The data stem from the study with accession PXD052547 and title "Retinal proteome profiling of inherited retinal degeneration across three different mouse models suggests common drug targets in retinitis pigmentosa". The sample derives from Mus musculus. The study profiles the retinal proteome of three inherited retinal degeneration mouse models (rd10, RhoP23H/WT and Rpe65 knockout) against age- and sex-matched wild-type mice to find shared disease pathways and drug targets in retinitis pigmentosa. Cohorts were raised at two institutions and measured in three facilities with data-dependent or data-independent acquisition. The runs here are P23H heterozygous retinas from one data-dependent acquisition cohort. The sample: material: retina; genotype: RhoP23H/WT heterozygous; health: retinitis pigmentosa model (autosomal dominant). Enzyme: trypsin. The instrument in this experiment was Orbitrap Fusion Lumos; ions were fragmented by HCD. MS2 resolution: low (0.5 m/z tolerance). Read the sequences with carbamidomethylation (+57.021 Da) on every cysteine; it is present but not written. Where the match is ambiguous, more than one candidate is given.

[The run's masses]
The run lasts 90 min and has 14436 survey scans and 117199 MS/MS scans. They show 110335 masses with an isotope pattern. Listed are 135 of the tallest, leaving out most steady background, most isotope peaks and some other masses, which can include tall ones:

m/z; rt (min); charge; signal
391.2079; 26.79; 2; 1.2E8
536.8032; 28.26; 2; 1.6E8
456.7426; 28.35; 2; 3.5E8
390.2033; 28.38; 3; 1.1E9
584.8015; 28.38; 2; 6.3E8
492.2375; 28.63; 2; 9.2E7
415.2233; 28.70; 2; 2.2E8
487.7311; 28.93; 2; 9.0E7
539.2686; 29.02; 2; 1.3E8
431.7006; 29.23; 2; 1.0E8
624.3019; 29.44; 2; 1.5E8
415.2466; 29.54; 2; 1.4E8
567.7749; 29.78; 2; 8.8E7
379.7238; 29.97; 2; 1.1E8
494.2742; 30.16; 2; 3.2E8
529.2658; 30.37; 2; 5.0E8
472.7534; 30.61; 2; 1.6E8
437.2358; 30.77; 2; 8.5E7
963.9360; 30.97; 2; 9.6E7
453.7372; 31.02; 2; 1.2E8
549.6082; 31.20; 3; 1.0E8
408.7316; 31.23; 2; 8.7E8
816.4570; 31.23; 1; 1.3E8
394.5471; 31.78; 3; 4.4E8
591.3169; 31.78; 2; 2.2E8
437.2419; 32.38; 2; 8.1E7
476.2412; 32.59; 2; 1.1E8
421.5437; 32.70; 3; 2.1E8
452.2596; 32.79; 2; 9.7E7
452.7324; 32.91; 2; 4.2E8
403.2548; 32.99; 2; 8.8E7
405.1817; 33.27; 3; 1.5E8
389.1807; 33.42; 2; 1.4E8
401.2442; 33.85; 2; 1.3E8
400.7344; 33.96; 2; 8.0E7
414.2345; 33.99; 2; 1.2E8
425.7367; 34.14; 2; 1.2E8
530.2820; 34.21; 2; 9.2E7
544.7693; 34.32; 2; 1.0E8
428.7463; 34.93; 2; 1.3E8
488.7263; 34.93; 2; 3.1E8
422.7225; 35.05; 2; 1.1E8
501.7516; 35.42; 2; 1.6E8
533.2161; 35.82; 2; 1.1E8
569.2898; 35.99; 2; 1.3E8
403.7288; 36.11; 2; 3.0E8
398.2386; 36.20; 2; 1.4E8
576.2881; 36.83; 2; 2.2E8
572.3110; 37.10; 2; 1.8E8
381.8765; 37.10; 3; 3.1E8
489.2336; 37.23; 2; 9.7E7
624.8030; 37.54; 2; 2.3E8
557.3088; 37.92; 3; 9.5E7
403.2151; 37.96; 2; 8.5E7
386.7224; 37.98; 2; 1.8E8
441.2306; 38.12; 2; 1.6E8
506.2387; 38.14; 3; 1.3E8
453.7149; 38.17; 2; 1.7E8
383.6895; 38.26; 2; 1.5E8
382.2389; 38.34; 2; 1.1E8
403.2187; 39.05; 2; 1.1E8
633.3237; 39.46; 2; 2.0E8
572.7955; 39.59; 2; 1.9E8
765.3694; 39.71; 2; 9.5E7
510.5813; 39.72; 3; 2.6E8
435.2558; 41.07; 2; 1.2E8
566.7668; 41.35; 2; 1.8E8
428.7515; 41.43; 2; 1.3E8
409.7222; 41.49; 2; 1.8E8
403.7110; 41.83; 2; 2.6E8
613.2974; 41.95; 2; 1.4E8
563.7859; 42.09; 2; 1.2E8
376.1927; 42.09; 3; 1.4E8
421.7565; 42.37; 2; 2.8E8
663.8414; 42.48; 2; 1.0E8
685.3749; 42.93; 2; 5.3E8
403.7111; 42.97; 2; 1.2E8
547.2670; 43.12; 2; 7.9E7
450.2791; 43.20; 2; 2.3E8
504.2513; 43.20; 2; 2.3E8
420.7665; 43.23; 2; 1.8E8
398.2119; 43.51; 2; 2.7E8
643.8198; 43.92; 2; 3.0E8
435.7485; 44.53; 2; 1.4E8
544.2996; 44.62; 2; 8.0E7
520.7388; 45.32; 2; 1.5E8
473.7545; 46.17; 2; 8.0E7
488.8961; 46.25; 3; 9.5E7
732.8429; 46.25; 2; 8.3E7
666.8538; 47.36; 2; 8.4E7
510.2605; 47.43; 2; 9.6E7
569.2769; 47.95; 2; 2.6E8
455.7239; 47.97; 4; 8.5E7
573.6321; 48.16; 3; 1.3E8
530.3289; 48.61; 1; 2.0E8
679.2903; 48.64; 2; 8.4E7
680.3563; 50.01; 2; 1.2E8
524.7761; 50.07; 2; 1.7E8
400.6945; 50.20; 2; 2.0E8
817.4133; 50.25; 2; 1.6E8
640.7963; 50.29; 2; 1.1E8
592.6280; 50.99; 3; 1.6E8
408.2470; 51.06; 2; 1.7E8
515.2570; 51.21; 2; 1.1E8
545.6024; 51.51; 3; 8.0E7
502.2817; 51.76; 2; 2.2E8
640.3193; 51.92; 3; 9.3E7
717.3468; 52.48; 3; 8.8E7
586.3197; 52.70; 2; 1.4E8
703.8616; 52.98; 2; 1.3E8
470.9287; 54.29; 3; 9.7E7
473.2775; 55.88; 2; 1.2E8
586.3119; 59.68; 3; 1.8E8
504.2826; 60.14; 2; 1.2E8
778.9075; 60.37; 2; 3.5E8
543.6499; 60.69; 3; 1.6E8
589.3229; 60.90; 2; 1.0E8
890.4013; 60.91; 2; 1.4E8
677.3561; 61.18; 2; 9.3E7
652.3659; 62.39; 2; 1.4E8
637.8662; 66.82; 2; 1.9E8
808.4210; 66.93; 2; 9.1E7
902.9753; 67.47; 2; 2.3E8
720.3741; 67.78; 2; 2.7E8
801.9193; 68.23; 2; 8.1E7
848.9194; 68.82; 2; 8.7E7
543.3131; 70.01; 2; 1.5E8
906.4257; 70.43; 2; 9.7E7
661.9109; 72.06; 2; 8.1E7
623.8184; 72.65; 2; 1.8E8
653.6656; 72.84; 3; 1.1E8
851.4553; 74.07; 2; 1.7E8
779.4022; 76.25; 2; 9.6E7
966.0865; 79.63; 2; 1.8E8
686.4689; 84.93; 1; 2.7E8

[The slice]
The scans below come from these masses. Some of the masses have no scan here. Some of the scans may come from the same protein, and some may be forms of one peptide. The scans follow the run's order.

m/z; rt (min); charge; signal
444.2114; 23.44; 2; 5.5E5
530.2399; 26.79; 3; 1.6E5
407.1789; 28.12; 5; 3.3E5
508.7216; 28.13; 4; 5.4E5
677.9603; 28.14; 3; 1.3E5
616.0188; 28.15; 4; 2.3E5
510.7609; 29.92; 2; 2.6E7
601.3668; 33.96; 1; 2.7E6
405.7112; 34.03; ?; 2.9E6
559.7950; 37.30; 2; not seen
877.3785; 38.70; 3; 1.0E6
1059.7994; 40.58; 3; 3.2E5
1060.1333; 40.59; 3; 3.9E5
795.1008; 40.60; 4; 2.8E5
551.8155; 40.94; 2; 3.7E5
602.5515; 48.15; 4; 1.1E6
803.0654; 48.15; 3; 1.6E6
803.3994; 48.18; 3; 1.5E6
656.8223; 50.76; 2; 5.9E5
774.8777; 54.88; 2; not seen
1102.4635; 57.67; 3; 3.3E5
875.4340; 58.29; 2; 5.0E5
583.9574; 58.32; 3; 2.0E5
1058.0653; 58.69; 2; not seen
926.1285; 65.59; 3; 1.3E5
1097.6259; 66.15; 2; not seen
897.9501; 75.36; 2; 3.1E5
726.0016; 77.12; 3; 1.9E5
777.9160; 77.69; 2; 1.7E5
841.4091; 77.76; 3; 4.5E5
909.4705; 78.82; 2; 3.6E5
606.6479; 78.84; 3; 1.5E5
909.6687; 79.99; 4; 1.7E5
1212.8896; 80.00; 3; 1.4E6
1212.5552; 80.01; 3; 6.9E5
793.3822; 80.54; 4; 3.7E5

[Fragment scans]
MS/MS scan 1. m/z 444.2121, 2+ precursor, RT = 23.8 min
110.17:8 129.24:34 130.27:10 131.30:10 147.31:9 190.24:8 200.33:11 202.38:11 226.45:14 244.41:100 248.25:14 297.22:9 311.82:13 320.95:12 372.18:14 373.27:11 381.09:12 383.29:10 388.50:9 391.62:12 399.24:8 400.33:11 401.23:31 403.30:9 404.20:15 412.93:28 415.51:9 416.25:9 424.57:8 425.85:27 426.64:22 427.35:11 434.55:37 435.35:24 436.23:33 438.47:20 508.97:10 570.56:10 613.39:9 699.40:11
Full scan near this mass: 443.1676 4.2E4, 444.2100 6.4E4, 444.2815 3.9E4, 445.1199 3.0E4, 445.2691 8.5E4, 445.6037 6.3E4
Candidates, best first:
#1 QDRDEPK (0.50)
#2 DDSPDLPK at M+1 (0.05)
More than one sequence is compatible with the scan.
Matched peaks (top candidate): y1-H2O = 129.24 | y1 = 147.31 | y2 = 244.41 | b3-NH3 = 383.29 | b3 = 400.33

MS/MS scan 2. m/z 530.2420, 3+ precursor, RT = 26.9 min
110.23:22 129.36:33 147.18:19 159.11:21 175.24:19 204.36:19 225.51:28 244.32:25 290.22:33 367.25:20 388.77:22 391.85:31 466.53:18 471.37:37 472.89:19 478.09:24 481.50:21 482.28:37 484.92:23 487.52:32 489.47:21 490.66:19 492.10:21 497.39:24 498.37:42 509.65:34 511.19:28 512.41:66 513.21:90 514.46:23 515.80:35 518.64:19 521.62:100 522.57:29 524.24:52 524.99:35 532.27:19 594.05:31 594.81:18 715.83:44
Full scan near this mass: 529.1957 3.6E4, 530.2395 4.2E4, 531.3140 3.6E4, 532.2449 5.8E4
Candidates, best first: not identified

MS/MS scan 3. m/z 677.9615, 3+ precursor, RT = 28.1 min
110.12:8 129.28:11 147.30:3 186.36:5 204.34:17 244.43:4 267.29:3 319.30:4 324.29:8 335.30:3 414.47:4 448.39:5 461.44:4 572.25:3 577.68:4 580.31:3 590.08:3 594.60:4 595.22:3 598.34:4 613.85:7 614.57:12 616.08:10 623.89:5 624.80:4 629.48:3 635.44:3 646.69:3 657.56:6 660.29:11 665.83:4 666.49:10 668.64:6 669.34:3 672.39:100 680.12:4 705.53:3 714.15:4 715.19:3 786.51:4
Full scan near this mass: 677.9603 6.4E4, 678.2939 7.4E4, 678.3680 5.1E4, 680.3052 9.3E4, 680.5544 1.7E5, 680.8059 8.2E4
Candidates, best first:
#1 EGHHEEGGKEDLHEEDGK (0.99)
Matched peaks: y1-H2O = 129.28 | y1 = 147.30 | y2 = 204.34 | y3 = 319.30 | b3 = 324.29 | y4 = 448.39 | b4 = 461.44 | y16+++ = 616.08 | y12++ = 657.56 | p-H2O+++ = 672.39 | y14++ = 786.51

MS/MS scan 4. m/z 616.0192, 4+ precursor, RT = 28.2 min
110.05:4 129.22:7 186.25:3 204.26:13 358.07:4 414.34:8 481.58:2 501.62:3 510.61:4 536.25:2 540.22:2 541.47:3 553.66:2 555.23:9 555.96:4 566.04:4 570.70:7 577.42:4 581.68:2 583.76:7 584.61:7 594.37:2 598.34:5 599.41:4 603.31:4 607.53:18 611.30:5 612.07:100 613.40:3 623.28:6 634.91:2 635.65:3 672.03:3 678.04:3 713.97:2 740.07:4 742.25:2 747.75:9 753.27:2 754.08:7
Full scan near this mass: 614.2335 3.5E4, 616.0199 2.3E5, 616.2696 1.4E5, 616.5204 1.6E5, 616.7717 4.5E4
Candidates, best first:
#1 EDGKEGHHEEGGKEDLHEEDGK (0.99)
Matched peaks: H immonium = 110.05 | y2 = 204.26 | y7++ = 414.34 | b6-H2O = 598.34 | b11++ = 603.31 | b20-NH3+++ or b20-H2O+++ = 747.75 | b7 = 753.27

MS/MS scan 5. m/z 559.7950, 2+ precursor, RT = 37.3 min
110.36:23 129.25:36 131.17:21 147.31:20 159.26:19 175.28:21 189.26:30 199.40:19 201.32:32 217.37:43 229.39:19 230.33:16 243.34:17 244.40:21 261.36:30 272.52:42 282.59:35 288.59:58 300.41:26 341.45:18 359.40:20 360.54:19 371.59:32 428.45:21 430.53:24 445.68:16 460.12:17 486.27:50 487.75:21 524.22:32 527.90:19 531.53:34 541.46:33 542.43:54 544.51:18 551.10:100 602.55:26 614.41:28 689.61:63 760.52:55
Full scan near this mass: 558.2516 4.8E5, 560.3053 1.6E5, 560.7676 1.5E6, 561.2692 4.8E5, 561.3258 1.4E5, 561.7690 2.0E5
Candidates, best first:
#1 SEAAASATAALR (0.99)
Matched peaks: y1 = 175.28 | a2 = 189.26 | b2-H2O = 199.40 | b2 = 217.37 | y2 or b3 = 288.59 | b4-H2O or y3-H2O = 341.45 | b4 or y3 = 359.40 | y4 or b5 = 430.53 | y5 = 531.53 | p-H2O++ = 551.10 | y6 = 602.55 | y7 = 689.61 | y8 or b9 = 760.52

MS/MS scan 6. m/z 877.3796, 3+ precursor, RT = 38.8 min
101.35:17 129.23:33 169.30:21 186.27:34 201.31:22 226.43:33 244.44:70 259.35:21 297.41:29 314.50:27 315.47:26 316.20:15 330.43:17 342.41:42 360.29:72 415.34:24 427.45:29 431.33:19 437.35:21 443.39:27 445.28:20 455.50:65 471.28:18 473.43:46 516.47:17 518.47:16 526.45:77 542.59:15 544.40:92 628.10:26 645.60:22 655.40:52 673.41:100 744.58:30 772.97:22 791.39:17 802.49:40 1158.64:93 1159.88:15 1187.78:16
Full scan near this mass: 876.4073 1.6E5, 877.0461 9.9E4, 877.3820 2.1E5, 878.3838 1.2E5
Candidates, best first:
#1 EGQPEEDGKEYLHEEDGEEGQPK at M+1 (0.45)
Matched peaks: y1-H2O = 129.23 | b2-H2O = 169.30 | y2-H2O = 226.43 | y2 = 244.44 | b3-H2O = 297.41 | y11++ = 628.10 | y7 = 744.58

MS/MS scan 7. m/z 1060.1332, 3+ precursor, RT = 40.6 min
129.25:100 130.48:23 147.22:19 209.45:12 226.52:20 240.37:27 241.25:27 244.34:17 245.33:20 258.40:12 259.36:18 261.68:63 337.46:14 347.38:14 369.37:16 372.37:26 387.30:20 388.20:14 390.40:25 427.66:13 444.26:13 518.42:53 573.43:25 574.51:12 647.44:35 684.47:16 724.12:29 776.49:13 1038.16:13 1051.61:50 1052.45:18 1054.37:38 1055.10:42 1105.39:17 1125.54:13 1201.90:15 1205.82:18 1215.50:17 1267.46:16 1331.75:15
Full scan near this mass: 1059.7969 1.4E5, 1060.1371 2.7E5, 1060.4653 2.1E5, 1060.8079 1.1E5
Candidates, best first:
#1 KEEGEQEVAVDEGSDENKVEAEEEGAENK at M+1 (0.65)
#2 KEEGEQEVAVDEGSDEN(+0.98)KVEAEEEGAENK (0.10)
#3 KEEGEQ(+0.98)EVAVDEGSDENKVEAEEEGAENK (0.10)
Matched peaks (top candidate): y1-H2O = 129.25 | y1 = 147.22 | b2-NH3 = 241.25 | y2-NH3 = 244.34 | b2 = 258.40 | b3-H2O = 369.37 | y3-H2O = 372.37 | b3 = 387.30 | y3 = 390.40 | b4 = 444.26 | y5 = 518.42 | b5 = 573.43 | b5 M+1 = 574.51 | y6 = 647.44 | b6-NH3 = 684.47 | y13++ = 724.12 | y7 = 776.49 | b22++ = 1201.90

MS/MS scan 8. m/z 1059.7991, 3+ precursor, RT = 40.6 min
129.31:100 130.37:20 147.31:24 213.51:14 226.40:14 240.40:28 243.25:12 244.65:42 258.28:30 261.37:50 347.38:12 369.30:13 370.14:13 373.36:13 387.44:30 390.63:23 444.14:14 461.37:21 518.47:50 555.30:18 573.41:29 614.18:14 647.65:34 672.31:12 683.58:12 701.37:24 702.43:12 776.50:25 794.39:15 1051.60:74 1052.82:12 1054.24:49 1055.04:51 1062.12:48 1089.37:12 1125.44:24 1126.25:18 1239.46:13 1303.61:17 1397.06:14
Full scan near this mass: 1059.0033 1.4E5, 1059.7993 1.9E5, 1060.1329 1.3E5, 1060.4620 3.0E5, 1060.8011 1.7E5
Candidates, best first:
#1 KEEGEQEVAVDEGSDENKVEAEEEGAENK (0.99)
Matched peaks: y1-H2O = 129.31 | y1 = 147.31 | b2-H2O = 240.40 | y2-H2O = 243.25 | b2 = 258.28 | y2 = 261.37 | b3-H2O = 369.30 | y3-NH3 = 373.36 | b3 = 387.44 | y4 = 461.37 | y5 = 518.47 | b5 = 573.41 | y6 = 647.65 | y7 = 776.50 | p-H2O+++ = 1054.24 | y21++ = 1125.44 | y23++ = 1239.46

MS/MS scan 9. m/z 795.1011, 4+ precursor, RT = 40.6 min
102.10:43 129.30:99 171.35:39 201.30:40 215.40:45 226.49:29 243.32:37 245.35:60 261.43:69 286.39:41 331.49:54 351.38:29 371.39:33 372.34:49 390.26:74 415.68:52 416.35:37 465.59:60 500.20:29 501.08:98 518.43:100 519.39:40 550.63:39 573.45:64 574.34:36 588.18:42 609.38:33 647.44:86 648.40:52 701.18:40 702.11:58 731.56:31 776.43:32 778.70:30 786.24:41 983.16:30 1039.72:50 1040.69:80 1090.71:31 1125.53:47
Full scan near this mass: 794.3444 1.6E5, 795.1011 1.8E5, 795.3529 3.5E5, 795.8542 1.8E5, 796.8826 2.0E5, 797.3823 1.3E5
Same neutral mass as scan 8, at another charge and at about the same time. Shared peaks include scan 8's b5, y2, y5, y6 and y7.
Candidates, best first:
#1 KEEGEQEVAVDEGSDENKVEAEEEGAENK (0.90)
Matched peaks: y1-H2O = 129.30 | y2-H2O = 243.32 | y2 = 261.43 | b6++ = 351.38 | y3 = 390.26 | b8++ = 465.59 | b9++ = 501.08 | y5 = 518.43 | y5 M+1 = 519.39 | b10++ = 550.63 | b5 = 573.45 | y6 = 647.44 | b13++ = 701.18 | y7 = 776.43

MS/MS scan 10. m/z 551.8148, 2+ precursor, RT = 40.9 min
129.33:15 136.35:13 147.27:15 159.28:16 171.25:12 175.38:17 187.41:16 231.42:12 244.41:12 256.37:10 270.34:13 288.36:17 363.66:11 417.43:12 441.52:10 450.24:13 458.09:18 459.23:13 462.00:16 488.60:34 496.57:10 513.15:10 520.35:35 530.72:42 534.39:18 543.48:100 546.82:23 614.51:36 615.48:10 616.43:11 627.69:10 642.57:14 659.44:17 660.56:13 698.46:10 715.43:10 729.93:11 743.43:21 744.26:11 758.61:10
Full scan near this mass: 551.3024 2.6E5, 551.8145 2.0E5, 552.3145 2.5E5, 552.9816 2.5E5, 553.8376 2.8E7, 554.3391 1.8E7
Candidates, best first:
#1 VSSAVK(+43.01)AELR (0.85)
Matched peaks: a2 = 159.28 | y1 = 175.38 | b2 = 187.41 | b3-H2O = 256.37 | y2-H2O = 270.34 | y2 = 288.36 | y3 = 417.43 | y4 = 488.60 | y5-NH3 = 642.57 | y5 = 659.44 | y6 = 758.61

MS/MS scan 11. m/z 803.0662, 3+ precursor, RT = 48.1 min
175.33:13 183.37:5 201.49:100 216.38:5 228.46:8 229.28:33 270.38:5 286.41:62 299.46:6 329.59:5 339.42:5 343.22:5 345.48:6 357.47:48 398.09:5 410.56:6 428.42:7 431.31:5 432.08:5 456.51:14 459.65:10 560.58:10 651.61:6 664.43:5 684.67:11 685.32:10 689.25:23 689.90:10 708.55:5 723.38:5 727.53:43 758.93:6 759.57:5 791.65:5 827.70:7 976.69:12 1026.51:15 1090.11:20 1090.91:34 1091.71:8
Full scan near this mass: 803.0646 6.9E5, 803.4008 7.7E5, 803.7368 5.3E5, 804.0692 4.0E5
Candidates, best first:
#1 DLGAVAQVHAENGDIVEEEQKR (0.99)
Matched peaks: y1 = 175.33 | a2 = 201.49 | y3++ = 216.38 | b2 = 229.28 | b3 = 286.41 | b4-H2O = 339.42 | y5++ = 345.48 | b4 = 357.47 | a5 = 428.42 | y3 = 431.31 | b5 = 456.51 | y7++ = 459.65 | y4 = 560.58 | y17+++ = 651.61 | y18+++ = 684.67 | b14++ or y5 = 689.25 | y20+++ = 727.53 | y14++ = 827.70 | y17++ = 976.69 | y18++ = 1026.51 | y20++ = 1090.11

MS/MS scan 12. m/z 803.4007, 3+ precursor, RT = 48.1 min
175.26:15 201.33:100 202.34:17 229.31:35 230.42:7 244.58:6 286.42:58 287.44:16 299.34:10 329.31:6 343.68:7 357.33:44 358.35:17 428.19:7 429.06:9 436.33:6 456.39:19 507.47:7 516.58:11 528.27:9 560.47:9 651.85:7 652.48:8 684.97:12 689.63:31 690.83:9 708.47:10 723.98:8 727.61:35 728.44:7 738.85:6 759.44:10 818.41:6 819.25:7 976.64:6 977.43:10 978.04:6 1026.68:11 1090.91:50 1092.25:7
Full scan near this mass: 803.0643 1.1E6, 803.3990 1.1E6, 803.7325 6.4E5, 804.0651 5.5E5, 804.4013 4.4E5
Candidates, best first:
#1 DLGAVAQVHAENGDIVEEEQKR at M+1 (0.55)
#2 DLGAVAQVHAEN(+0.98)GDIVEEEQKR (0.30)
Matched peaks (top candidate): y1 = 175.26 | a2 = 201.33 | b2 = 229.31 | b3 = 286.42 | a4 = 329.31 | b4 = 357.33 | b5 = 456.39 | y4 = 560.47 | b14++ or y5 = 689.63 | y19+++ = 708.47 | y17++ = 976.64

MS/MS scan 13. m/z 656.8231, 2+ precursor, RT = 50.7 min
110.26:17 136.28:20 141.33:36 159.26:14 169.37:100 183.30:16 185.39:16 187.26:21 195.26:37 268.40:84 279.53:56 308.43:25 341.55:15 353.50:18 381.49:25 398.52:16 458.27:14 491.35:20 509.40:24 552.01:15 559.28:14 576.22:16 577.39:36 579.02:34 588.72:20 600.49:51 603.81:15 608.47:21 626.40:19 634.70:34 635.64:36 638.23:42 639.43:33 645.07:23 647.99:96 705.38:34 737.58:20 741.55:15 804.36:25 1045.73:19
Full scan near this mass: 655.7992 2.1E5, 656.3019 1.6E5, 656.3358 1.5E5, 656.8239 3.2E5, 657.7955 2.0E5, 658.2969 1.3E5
Candidates, best first:
#1 APQPDVKDEEGK (0.30)
Matched peaks: a2 = 141.33 | b2 = 169.37 | y2-NH3 = 187.26 | y6++ = 353.50 | b5-H2O = 491.35 | b5 = 509.40 | y5-H2O = 559.28 | y5 = 577.39 | b6 = 608.47 | p-H2O++ = 647.99 | y6 = 705.38 | y7 = 804.36

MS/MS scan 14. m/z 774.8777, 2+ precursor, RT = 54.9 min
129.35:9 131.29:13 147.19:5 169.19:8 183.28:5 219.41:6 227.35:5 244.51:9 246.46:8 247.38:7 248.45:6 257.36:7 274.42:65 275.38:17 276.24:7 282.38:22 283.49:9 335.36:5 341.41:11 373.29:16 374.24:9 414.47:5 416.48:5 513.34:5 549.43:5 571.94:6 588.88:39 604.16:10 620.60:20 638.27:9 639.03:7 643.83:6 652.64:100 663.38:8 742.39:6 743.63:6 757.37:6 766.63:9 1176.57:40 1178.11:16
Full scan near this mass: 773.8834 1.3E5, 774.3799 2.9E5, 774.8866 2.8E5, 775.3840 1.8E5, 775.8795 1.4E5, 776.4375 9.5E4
Candidates, best first:
#1 LCVPAMN(+0.98)VNDSVTK (0.60)
#2 LCVPAMNVN(+0.98)DSVTK (0.10)
These differ only in where the modification sits.
Matched peaks (top candidate): y1 = 147.19 | b2 = 274.42 | b3 = 373.29 | y4-H2O = 416.48 | a5 = 513.34 | y5 = 549.43 | y11++ = 588.88 | y12++ = 638.27 | y6 = 663.38 | y11 = 1176.57

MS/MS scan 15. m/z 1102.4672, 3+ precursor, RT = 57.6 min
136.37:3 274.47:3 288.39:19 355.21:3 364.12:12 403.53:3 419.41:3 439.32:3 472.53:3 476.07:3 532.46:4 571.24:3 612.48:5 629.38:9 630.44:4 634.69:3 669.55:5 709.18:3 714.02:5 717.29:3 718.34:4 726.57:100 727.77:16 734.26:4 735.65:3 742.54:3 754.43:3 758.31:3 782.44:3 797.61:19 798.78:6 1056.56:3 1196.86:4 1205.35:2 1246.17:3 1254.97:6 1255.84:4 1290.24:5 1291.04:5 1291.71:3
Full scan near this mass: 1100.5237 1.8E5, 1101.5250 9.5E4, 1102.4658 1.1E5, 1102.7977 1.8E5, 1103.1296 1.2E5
Candidates, best first:
#1 GHCQEGLCICEEGYQGPDCSAVAPPEDLR at M+1 (0.85)
Matched peaks: Y immonium = 136.37 | y2 = 288.39 | b3 = 355.21 | y6++ = 364.12 | y3 = 403.53 | y4 = 532.46 | y5 = 629.38 | y5 M+1 = 630.44 | b6 = 669.55 | y13++ = 714.02 | y6 = 726.57 | y14++ = 742.54 | b7 = 782.44 | y7 = 797.61 | y7 M+1 = 798.78 | b21++ = 1205.35 | b23++ = 1290.24

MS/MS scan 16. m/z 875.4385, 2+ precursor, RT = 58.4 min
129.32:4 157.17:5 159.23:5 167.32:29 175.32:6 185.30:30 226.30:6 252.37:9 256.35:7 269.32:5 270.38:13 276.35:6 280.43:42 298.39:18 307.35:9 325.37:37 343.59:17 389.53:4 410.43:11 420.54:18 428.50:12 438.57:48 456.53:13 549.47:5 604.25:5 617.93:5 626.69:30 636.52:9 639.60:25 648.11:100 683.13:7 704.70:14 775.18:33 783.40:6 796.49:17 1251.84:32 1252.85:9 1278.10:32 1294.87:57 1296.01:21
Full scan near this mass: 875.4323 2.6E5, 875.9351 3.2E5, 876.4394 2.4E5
Candidates, best first:
#1 SAPSIPK(+43.01)ENFSCLTR (0.85)
Matched peaks: y1-H2O = 157.17 | b2 = 159.23 | y1 = 175.32 | b3 = 256.35 | y2 = 276.35 | b4-H2O = 325.37 | b4 = 343.59 | y3 = 389.53 | a5 = 428.50 | b5-H2O = 438.57 | b5 = 456.53 | y4 = 549.47 | y5 = 636.52 | y10++ = 648.11 | y11++ = 704.70 | y6 = 783.40 | y13++ = 796.49 | y10 = 1294.87 | y10 M+1 = 1296.01

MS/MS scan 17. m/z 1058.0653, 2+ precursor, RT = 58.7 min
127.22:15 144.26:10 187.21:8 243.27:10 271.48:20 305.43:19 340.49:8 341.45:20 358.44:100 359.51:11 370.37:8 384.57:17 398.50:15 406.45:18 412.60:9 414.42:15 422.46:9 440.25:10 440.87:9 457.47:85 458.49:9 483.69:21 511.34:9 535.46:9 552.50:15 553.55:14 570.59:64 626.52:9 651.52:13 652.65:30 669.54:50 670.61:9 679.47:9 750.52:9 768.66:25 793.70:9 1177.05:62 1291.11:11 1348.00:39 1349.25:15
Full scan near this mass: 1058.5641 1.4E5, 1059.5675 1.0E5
Candidates, best first:
#1 SVK(+43.01)VIVVGNPANTNCLTASK (0.90)
Matched peaks: b2 = 187.21 | y3 = 305.43 | b3-H2O = 340.49 | b3-NH3 = 341.45 | b3 = 358.44 | b3 M+1 = 359.51 | y4 = 406.45 | b4 = 457.47 | b4 M+1 = 458.49 | b5-H2O = 552.50 | b5 = 570.59 | b6-H2O = 651.52 | b6-NH3 = 652.65 | b6 = 669.54 | b6 M+1 = 670.61 | y6 = 679.47 | b7 = 768.66 | y7 = 793.70 | y13 = 1348.00

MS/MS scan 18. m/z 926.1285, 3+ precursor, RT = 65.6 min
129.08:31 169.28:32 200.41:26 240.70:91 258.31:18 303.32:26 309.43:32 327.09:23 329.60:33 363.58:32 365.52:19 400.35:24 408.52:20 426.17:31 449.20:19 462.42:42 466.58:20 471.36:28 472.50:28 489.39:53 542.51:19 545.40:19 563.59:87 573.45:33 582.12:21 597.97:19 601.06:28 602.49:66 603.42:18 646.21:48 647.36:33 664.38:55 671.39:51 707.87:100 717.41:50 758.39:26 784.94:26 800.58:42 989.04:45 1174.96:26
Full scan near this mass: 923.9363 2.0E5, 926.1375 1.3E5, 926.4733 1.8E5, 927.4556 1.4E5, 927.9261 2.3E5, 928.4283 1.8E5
Candidates, best first: unidentified

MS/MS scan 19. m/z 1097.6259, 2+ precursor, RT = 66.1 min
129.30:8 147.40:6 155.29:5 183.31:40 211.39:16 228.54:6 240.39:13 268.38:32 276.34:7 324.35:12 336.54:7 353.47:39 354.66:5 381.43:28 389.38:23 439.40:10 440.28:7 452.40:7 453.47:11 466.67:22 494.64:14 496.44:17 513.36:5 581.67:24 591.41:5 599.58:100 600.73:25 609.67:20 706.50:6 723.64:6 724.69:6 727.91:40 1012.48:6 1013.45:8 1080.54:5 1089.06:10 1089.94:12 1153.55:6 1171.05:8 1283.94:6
Candidates, best first:
#1 IGPILDNSTLQSEVKPILEK (0.99)
Matched peaks: y1-H2O = 129.30 | y1 = 147.40 | a3 = 240.39 | b3 = 268.38 | y2 = 276.34 | a4 = 353.47 | b4 = 381.43 | y3 = 389.38 | a5 = 466.67 | b5 = 494.64 | a6 or y5-H2O = 581.67 | b6-H2O = 591.41 | y5 = 599.58 | y5 M+1 = 600.73 | b6 = 609.67 | b7-NH3 = 706.50 | b7 = 723.64 | y6 = 727.91 | p-H2O++ = 1089.06 | y10 = 1171.05 | y11 = 1283.94

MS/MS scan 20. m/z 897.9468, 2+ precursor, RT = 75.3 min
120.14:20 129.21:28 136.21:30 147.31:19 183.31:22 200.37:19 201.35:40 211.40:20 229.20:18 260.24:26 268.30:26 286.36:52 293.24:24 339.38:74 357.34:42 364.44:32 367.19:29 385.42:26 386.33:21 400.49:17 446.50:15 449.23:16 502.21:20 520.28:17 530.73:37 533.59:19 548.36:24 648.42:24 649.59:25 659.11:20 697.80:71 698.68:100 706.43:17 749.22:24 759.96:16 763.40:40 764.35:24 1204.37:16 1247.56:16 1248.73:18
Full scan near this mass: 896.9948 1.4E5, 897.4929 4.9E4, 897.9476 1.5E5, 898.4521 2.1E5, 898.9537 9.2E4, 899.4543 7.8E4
Candidates, best first:
#1 EVGVYEALK(+43.01)DDSWLK (0.90)
Matched peaks: y1-H2O = 129.21 | Y immonium = 136.21 | y1 = 147.31 | a2 = 201.35 | b2 = 229.20 | y2 = 260.24 | b3-H2O = 268.30 | b3 = 286.36 | a4 = 357.34 | b4-H2O = 367.19 | b4 = 385.42 | y3 = 446.50 | a5 = 520.28 | b5 = 548.36 | y5 = 648.42 | y6 = 763.40 | y6 M+1 = 764.35 | y10 = 1247.56

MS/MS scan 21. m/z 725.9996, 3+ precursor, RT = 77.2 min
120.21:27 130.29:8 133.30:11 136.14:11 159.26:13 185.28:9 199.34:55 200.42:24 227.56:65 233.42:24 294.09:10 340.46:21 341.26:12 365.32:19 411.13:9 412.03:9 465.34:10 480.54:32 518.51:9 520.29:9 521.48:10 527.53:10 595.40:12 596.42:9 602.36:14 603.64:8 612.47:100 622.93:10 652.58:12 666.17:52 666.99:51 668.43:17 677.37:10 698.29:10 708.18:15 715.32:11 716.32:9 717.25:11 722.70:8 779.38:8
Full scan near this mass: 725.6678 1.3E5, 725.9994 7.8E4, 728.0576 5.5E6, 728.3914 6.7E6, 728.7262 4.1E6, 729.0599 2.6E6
Candidates, best first:
#1 LLLAGYDDFNCNIWDAM(+15.99)K at M+1 (0.70)
#2 LLLAGYDDFN(+0.98)CNIWDAM(+15.99)K (0.10)
#3 LLLAGYDDFNCN(+0.98)IWDAM(+15.99)K (0.10)
Matched peaks (top candidate): F immonium = 120.21 | y1-NH3 = 130.29 | Y immonium = 136.14 | W immonium = 159.26 | a2 = 199.34 | b2 = 227.56 | b3 = 340.46 | y3 = 365.32 | y4 = 480.54 | y8++ = 527.53 | y5 = 666.17 | y11++ = 715.32 | y6 = 779.38

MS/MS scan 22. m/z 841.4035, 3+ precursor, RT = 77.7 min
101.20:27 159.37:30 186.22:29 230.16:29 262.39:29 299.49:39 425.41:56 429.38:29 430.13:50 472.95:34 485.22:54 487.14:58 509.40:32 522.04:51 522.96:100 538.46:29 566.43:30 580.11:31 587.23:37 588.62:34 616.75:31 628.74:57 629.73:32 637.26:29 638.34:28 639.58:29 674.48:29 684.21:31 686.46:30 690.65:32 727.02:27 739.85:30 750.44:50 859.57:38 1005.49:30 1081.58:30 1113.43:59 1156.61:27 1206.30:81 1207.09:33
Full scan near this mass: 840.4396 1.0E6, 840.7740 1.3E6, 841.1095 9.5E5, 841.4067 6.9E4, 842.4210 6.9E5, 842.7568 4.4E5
Candidates, best first:
#1 VHTVEDYQAIVDAEWN(+0.98)ILYDK (0.40)
#2 VHTVEDYQ(+0.98)AIVDAEWNILYDK (0.15)
These differ only in where the modification sits.
Matched peaks (top candidate): W immonium = 159.37 | y2 = 262.39 | y3 = 425.41 | b8++ = 487.14 | y4 = 538.46 | b5 = 566.43 | b11++ = 628.74 | y11++ = 684.21 | y8 = 1081.58 | b10 = 1156.61

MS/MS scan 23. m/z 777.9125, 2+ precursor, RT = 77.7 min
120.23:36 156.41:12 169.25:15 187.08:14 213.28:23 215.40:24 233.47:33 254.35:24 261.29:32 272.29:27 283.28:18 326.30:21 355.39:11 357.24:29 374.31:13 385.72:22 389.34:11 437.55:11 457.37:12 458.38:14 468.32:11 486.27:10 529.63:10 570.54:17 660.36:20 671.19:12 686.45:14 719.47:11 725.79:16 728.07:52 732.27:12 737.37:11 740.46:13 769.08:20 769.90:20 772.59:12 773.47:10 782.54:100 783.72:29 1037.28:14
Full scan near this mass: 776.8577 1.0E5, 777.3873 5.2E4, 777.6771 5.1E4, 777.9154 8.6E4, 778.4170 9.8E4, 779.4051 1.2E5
Candidates, best first:
#1 LTGLTSSIPDMILGH (0.99)
Matched peaks: y1 = 156.41 | y2 = 213.28 | b2 = 215.40 | b3-H2O = 254.35 | b3 = 272.29 | y3 = 326.30 | a5 = 458.38 | b5-H2O = 468.32 | b5 = 486.27 | y5 = 570.54 | b7 = 660.36 | y13++ = 671.19 | p-H2O++ = 769.08 | y7 = 782.54 | y7 M+1 = 783.72

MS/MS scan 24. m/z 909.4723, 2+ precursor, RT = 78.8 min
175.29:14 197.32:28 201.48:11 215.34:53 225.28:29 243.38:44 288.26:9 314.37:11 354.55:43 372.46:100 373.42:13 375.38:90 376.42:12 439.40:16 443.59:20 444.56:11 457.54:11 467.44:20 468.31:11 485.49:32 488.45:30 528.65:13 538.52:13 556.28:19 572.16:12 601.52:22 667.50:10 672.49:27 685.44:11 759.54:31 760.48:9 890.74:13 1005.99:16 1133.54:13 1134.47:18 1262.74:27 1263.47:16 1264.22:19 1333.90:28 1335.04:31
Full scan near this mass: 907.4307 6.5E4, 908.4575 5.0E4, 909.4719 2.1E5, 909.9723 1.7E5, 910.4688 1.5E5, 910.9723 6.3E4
Candidates, best first:
#1 EIEIAEQDMSALISLR (0.99)
Matched peaks: y1 = 175.29 | a2 = 215.34 | b2-H2O = 225.28 | b2 = 243.38 | y2 = 288.26 | b3 = 372.46 | b3 M+1 = 373.42 | y3 = 375.38 | y3 M+1 = 376.42 | a4 = 457.54 | b4-H2O = 467.44 | b4 = 485.49 | y4 = 488.45 | b5-H2O = 538.52 | b5 = 556.28 | y5 = 601.52 | b6-H2O or y12++ = 667.50 | y6 = 672.49 | b6 = 685.44 | y7 = 759.54 | y7 M+1 = 760.48 | y8 = 890.74 | y10 = 1133.54 | y11 = 1262.74 | y12 = 1333.90

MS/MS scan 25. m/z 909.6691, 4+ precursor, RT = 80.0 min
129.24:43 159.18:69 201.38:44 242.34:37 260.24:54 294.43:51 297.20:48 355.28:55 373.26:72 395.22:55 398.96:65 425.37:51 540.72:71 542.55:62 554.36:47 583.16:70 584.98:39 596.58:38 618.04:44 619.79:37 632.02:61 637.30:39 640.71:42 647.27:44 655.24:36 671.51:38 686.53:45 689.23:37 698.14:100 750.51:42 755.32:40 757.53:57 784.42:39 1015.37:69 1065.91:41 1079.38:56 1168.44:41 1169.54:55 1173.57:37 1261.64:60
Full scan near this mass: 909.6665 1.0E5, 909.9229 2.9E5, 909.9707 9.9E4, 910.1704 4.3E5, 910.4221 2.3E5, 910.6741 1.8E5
Candidates, best first:
#1 EALKDEYDDLSDLTPAQQETLSDWDSQFTFK (0.90)
Matched peaks: y1-H2O = 129.24 | W immonium = 159.18 | b2 = 201.38 | y2 = 294.43 | y3 = 395.22 | b7++ or b4-NH3 = 425.37 | b9++ = 540.72 | y4 = 542.55 | b11++ = 640.71 | b6 = 686.53 | b12++ = 698.14 | y6 = 757.53 | y9 = 1173.57

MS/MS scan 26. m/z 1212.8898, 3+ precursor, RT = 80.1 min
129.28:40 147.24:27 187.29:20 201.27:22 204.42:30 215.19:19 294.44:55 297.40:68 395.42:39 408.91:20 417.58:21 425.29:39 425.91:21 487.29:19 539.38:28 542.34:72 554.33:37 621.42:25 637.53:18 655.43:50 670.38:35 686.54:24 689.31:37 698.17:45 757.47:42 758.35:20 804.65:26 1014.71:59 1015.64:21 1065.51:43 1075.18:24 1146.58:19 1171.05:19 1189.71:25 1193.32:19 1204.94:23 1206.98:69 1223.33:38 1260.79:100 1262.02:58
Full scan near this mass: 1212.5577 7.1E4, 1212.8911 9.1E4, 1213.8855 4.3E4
Candidates, best first:
#1 EALKDEYDDLSDLTPAQQETLSDWDSQFTFK at M+1 (0.65)
#2 EALKDEYDDLSDLTPAQQ(+0.98)ETLSDWDSQFTFK (0.10)
#3 EALKDEYDDLSDLTPAQ(+0.98)QETLSDWDSQFTFK (0.10)
Matched peaks (top candidate): y1-H2O = 129.28 | y1 = 147.24 | b2 = 201.27 | y2 = 294.44 | y3 = 395.42 | b7++ or b4-NH3 = 425.29 | b5-H2O = 539.38 | y4 = 542.34 | y5 = 670.38 | b6 = 686.54 | b12++ = 698.17 | y6 = 757.47 | y6 M+1 = 758.35 | y17++ = 1014.71 | p-H2O+++ = 1206.98 | y10 = 1260.79

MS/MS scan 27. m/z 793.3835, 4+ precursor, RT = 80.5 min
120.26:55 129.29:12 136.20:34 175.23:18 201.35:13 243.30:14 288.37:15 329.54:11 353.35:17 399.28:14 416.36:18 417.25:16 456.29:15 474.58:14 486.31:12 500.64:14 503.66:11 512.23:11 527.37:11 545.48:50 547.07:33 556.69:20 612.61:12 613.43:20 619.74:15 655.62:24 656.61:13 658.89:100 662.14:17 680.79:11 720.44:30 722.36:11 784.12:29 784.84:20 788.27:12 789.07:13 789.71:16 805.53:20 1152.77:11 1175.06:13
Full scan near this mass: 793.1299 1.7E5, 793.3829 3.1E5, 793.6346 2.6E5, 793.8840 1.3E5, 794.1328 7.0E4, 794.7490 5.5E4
Candidates, best first:
#1 GNKPDFHLAMPTEQAESFYNSFLEQLR at M+1 (0.70)
#2 GN(+0.98)KPDFHLAMPTEQAESFYNSFLEQLR (0.10)
The 1 Da shift has two readings: isotope or deamidation.
Matched peaks (top candidate): F immonium = 120.26 | Y immonium = 136.20 | y1 = 175.23 | y2 = 288.37 | y3 = 416.36 | b5 = 512.23 | y4-H2O = 527.37 | y4 = 545.48 | b15+++ = 547.07 | b10++ = 556.69 | b12++ = 655.62 | y10++ or y5 = 658.89 | b19+++ = 722.36 | b14++ = 784.12 | p-H2O++++ = 789.07 | y6 = 805.53

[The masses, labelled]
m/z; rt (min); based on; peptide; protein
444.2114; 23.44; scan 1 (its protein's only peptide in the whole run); QDRDEPK (only a guess); Slc4a1ap, if the peptide is right (rests on one peptide)
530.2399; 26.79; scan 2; unlabelled; -
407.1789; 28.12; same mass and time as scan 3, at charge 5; EGHHEEGGKEDLHEEDGK; Hmgn5
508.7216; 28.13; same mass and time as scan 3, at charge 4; EGHHEEGGKEDLHEEDGK; Hmgn5
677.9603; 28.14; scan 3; EGHHEEGGKEDLHEEDGK; Hmgn5
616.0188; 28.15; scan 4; EDGKEGHHEEGGKEDLHEEDGK; Hmgn5
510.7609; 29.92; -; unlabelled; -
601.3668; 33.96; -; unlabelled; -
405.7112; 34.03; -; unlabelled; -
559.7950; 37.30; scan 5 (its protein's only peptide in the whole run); SEAAASATAALR; Jmy (rests on one peptide)
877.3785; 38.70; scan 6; EGQPEEDGKEYLHEEDGEEGQPK at M+1 (only a guess); Hmgn5, if the peptide is right
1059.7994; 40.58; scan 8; KEEGEQEVAVDEGSDENKVEAEEEGAENK; Hmgn5
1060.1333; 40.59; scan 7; KEEGEQEVAVDEGSDENKVEAEEEGAENK at M+1 (modification uncertain); Hmgn5
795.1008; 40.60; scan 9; KEEGEQEVAVDEGSDENKVEAEEEGAENK; Hmgn5
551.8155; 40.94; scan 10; VSSAVK(+43.01)AELR; Ppp2r1a
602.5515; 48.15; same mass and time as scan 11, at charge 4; DLGAVAQVHAENGDIVEEEQKR; Dpysl4
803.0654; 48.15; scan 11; DLGAVAQVHAENGDIVEEEQKR; Dpysl4
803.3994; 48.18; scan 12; DLGAVAQVHAENGDIVEEEQKR at M+1 (modification uncertain); Dpysl4
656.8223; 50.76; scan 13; APQPDVKDEEGK (only a guess); Canx, if the peptide is right
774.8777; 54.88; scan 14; LCVPAMN(+0.98)VNDSVTK (uncertain); Ahcyl1 (or a close relative), if the peptide is right
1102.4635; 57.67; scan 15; GHCQEGLCICEEGYQGPDCSAVAPPEDLR at M+1; Tnr
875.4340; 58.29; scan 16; SAPSIPK(+43.01)ENFSCLTR; Mdh1
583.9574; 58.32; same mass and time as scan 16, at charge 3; SAPSIPK(+43.01)ENFSCLTR; Mdh1
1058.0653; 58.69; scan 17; SVK(+43.01)VIVVGNPANTNCLTASK; Mdh1
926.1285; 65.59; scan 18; unlabelled; -
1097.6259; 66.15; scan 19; IGPILDNSTLQSEVKPILEK; Ppp2r1a
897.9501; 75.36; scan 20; EVGVYEALK(+43.01)DDSWLK; Mdh1
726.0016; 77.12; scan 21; LLLAGYDDFNCNIWDAM(+15.99)K at M+1 (modification uncertain); Gnb2
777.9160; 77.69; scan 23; LTGLTSSIPDMILGH; Ndrg2
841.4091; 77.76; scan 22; VHTVEDYQAIVDAEWN(+0.98)ILYDK (only a guess); Cct7, if the peptide is right
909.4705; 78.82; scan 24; EIEIAEQDMSALISLR; Ahcyl1
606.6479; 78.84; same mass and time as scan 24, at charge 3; EIEIAEQDMSALISLR; Ahcyl1
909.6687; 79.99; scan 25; EALKDEYDDLSDLTPAQQETLSDWDSQFTFK; Pgrmc1
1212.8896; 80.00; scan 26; EALKDEYDDLSDLTPAQQETLSDWDSQFTFK at M+1 (modification uncertain); Pgrmc1
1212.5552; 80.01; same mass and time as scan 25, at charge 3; EALKDEYDDLSDLTPAQQETLSDWDSQFTFK; Pgrmc1
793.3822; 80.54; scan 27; GNKPDFHLAMPTEQAESFYNSFLEQLR at M+1 (uncertain); Dtd1

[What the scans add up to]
- Scans 3, 4, 7, 8 and 9: 3 peptides of High mobility group nucleosome-binding domain-containing protein 5 (Hmgn5, Q9JL35). These scans cover residues 332-353 and 363-391 of its 406 residues. Scan 6 may belong here too.
- Scans 10 and 19: 2 peptides of Serine/threonine-protein phosphatase 2A 65 kDa regulatory subunit A alpha isoform (Ppp2r1a, Q76MZ3). These scans cover residues 158-167 and 547-566 of its 589 residues.
- Scans 16, 17 and 20: 3 peptides of Malate dehydrogenase, cytoplasmic (Mdh1, P14152). These scans cover residues 123-157 and 206-220 of its 334 residues.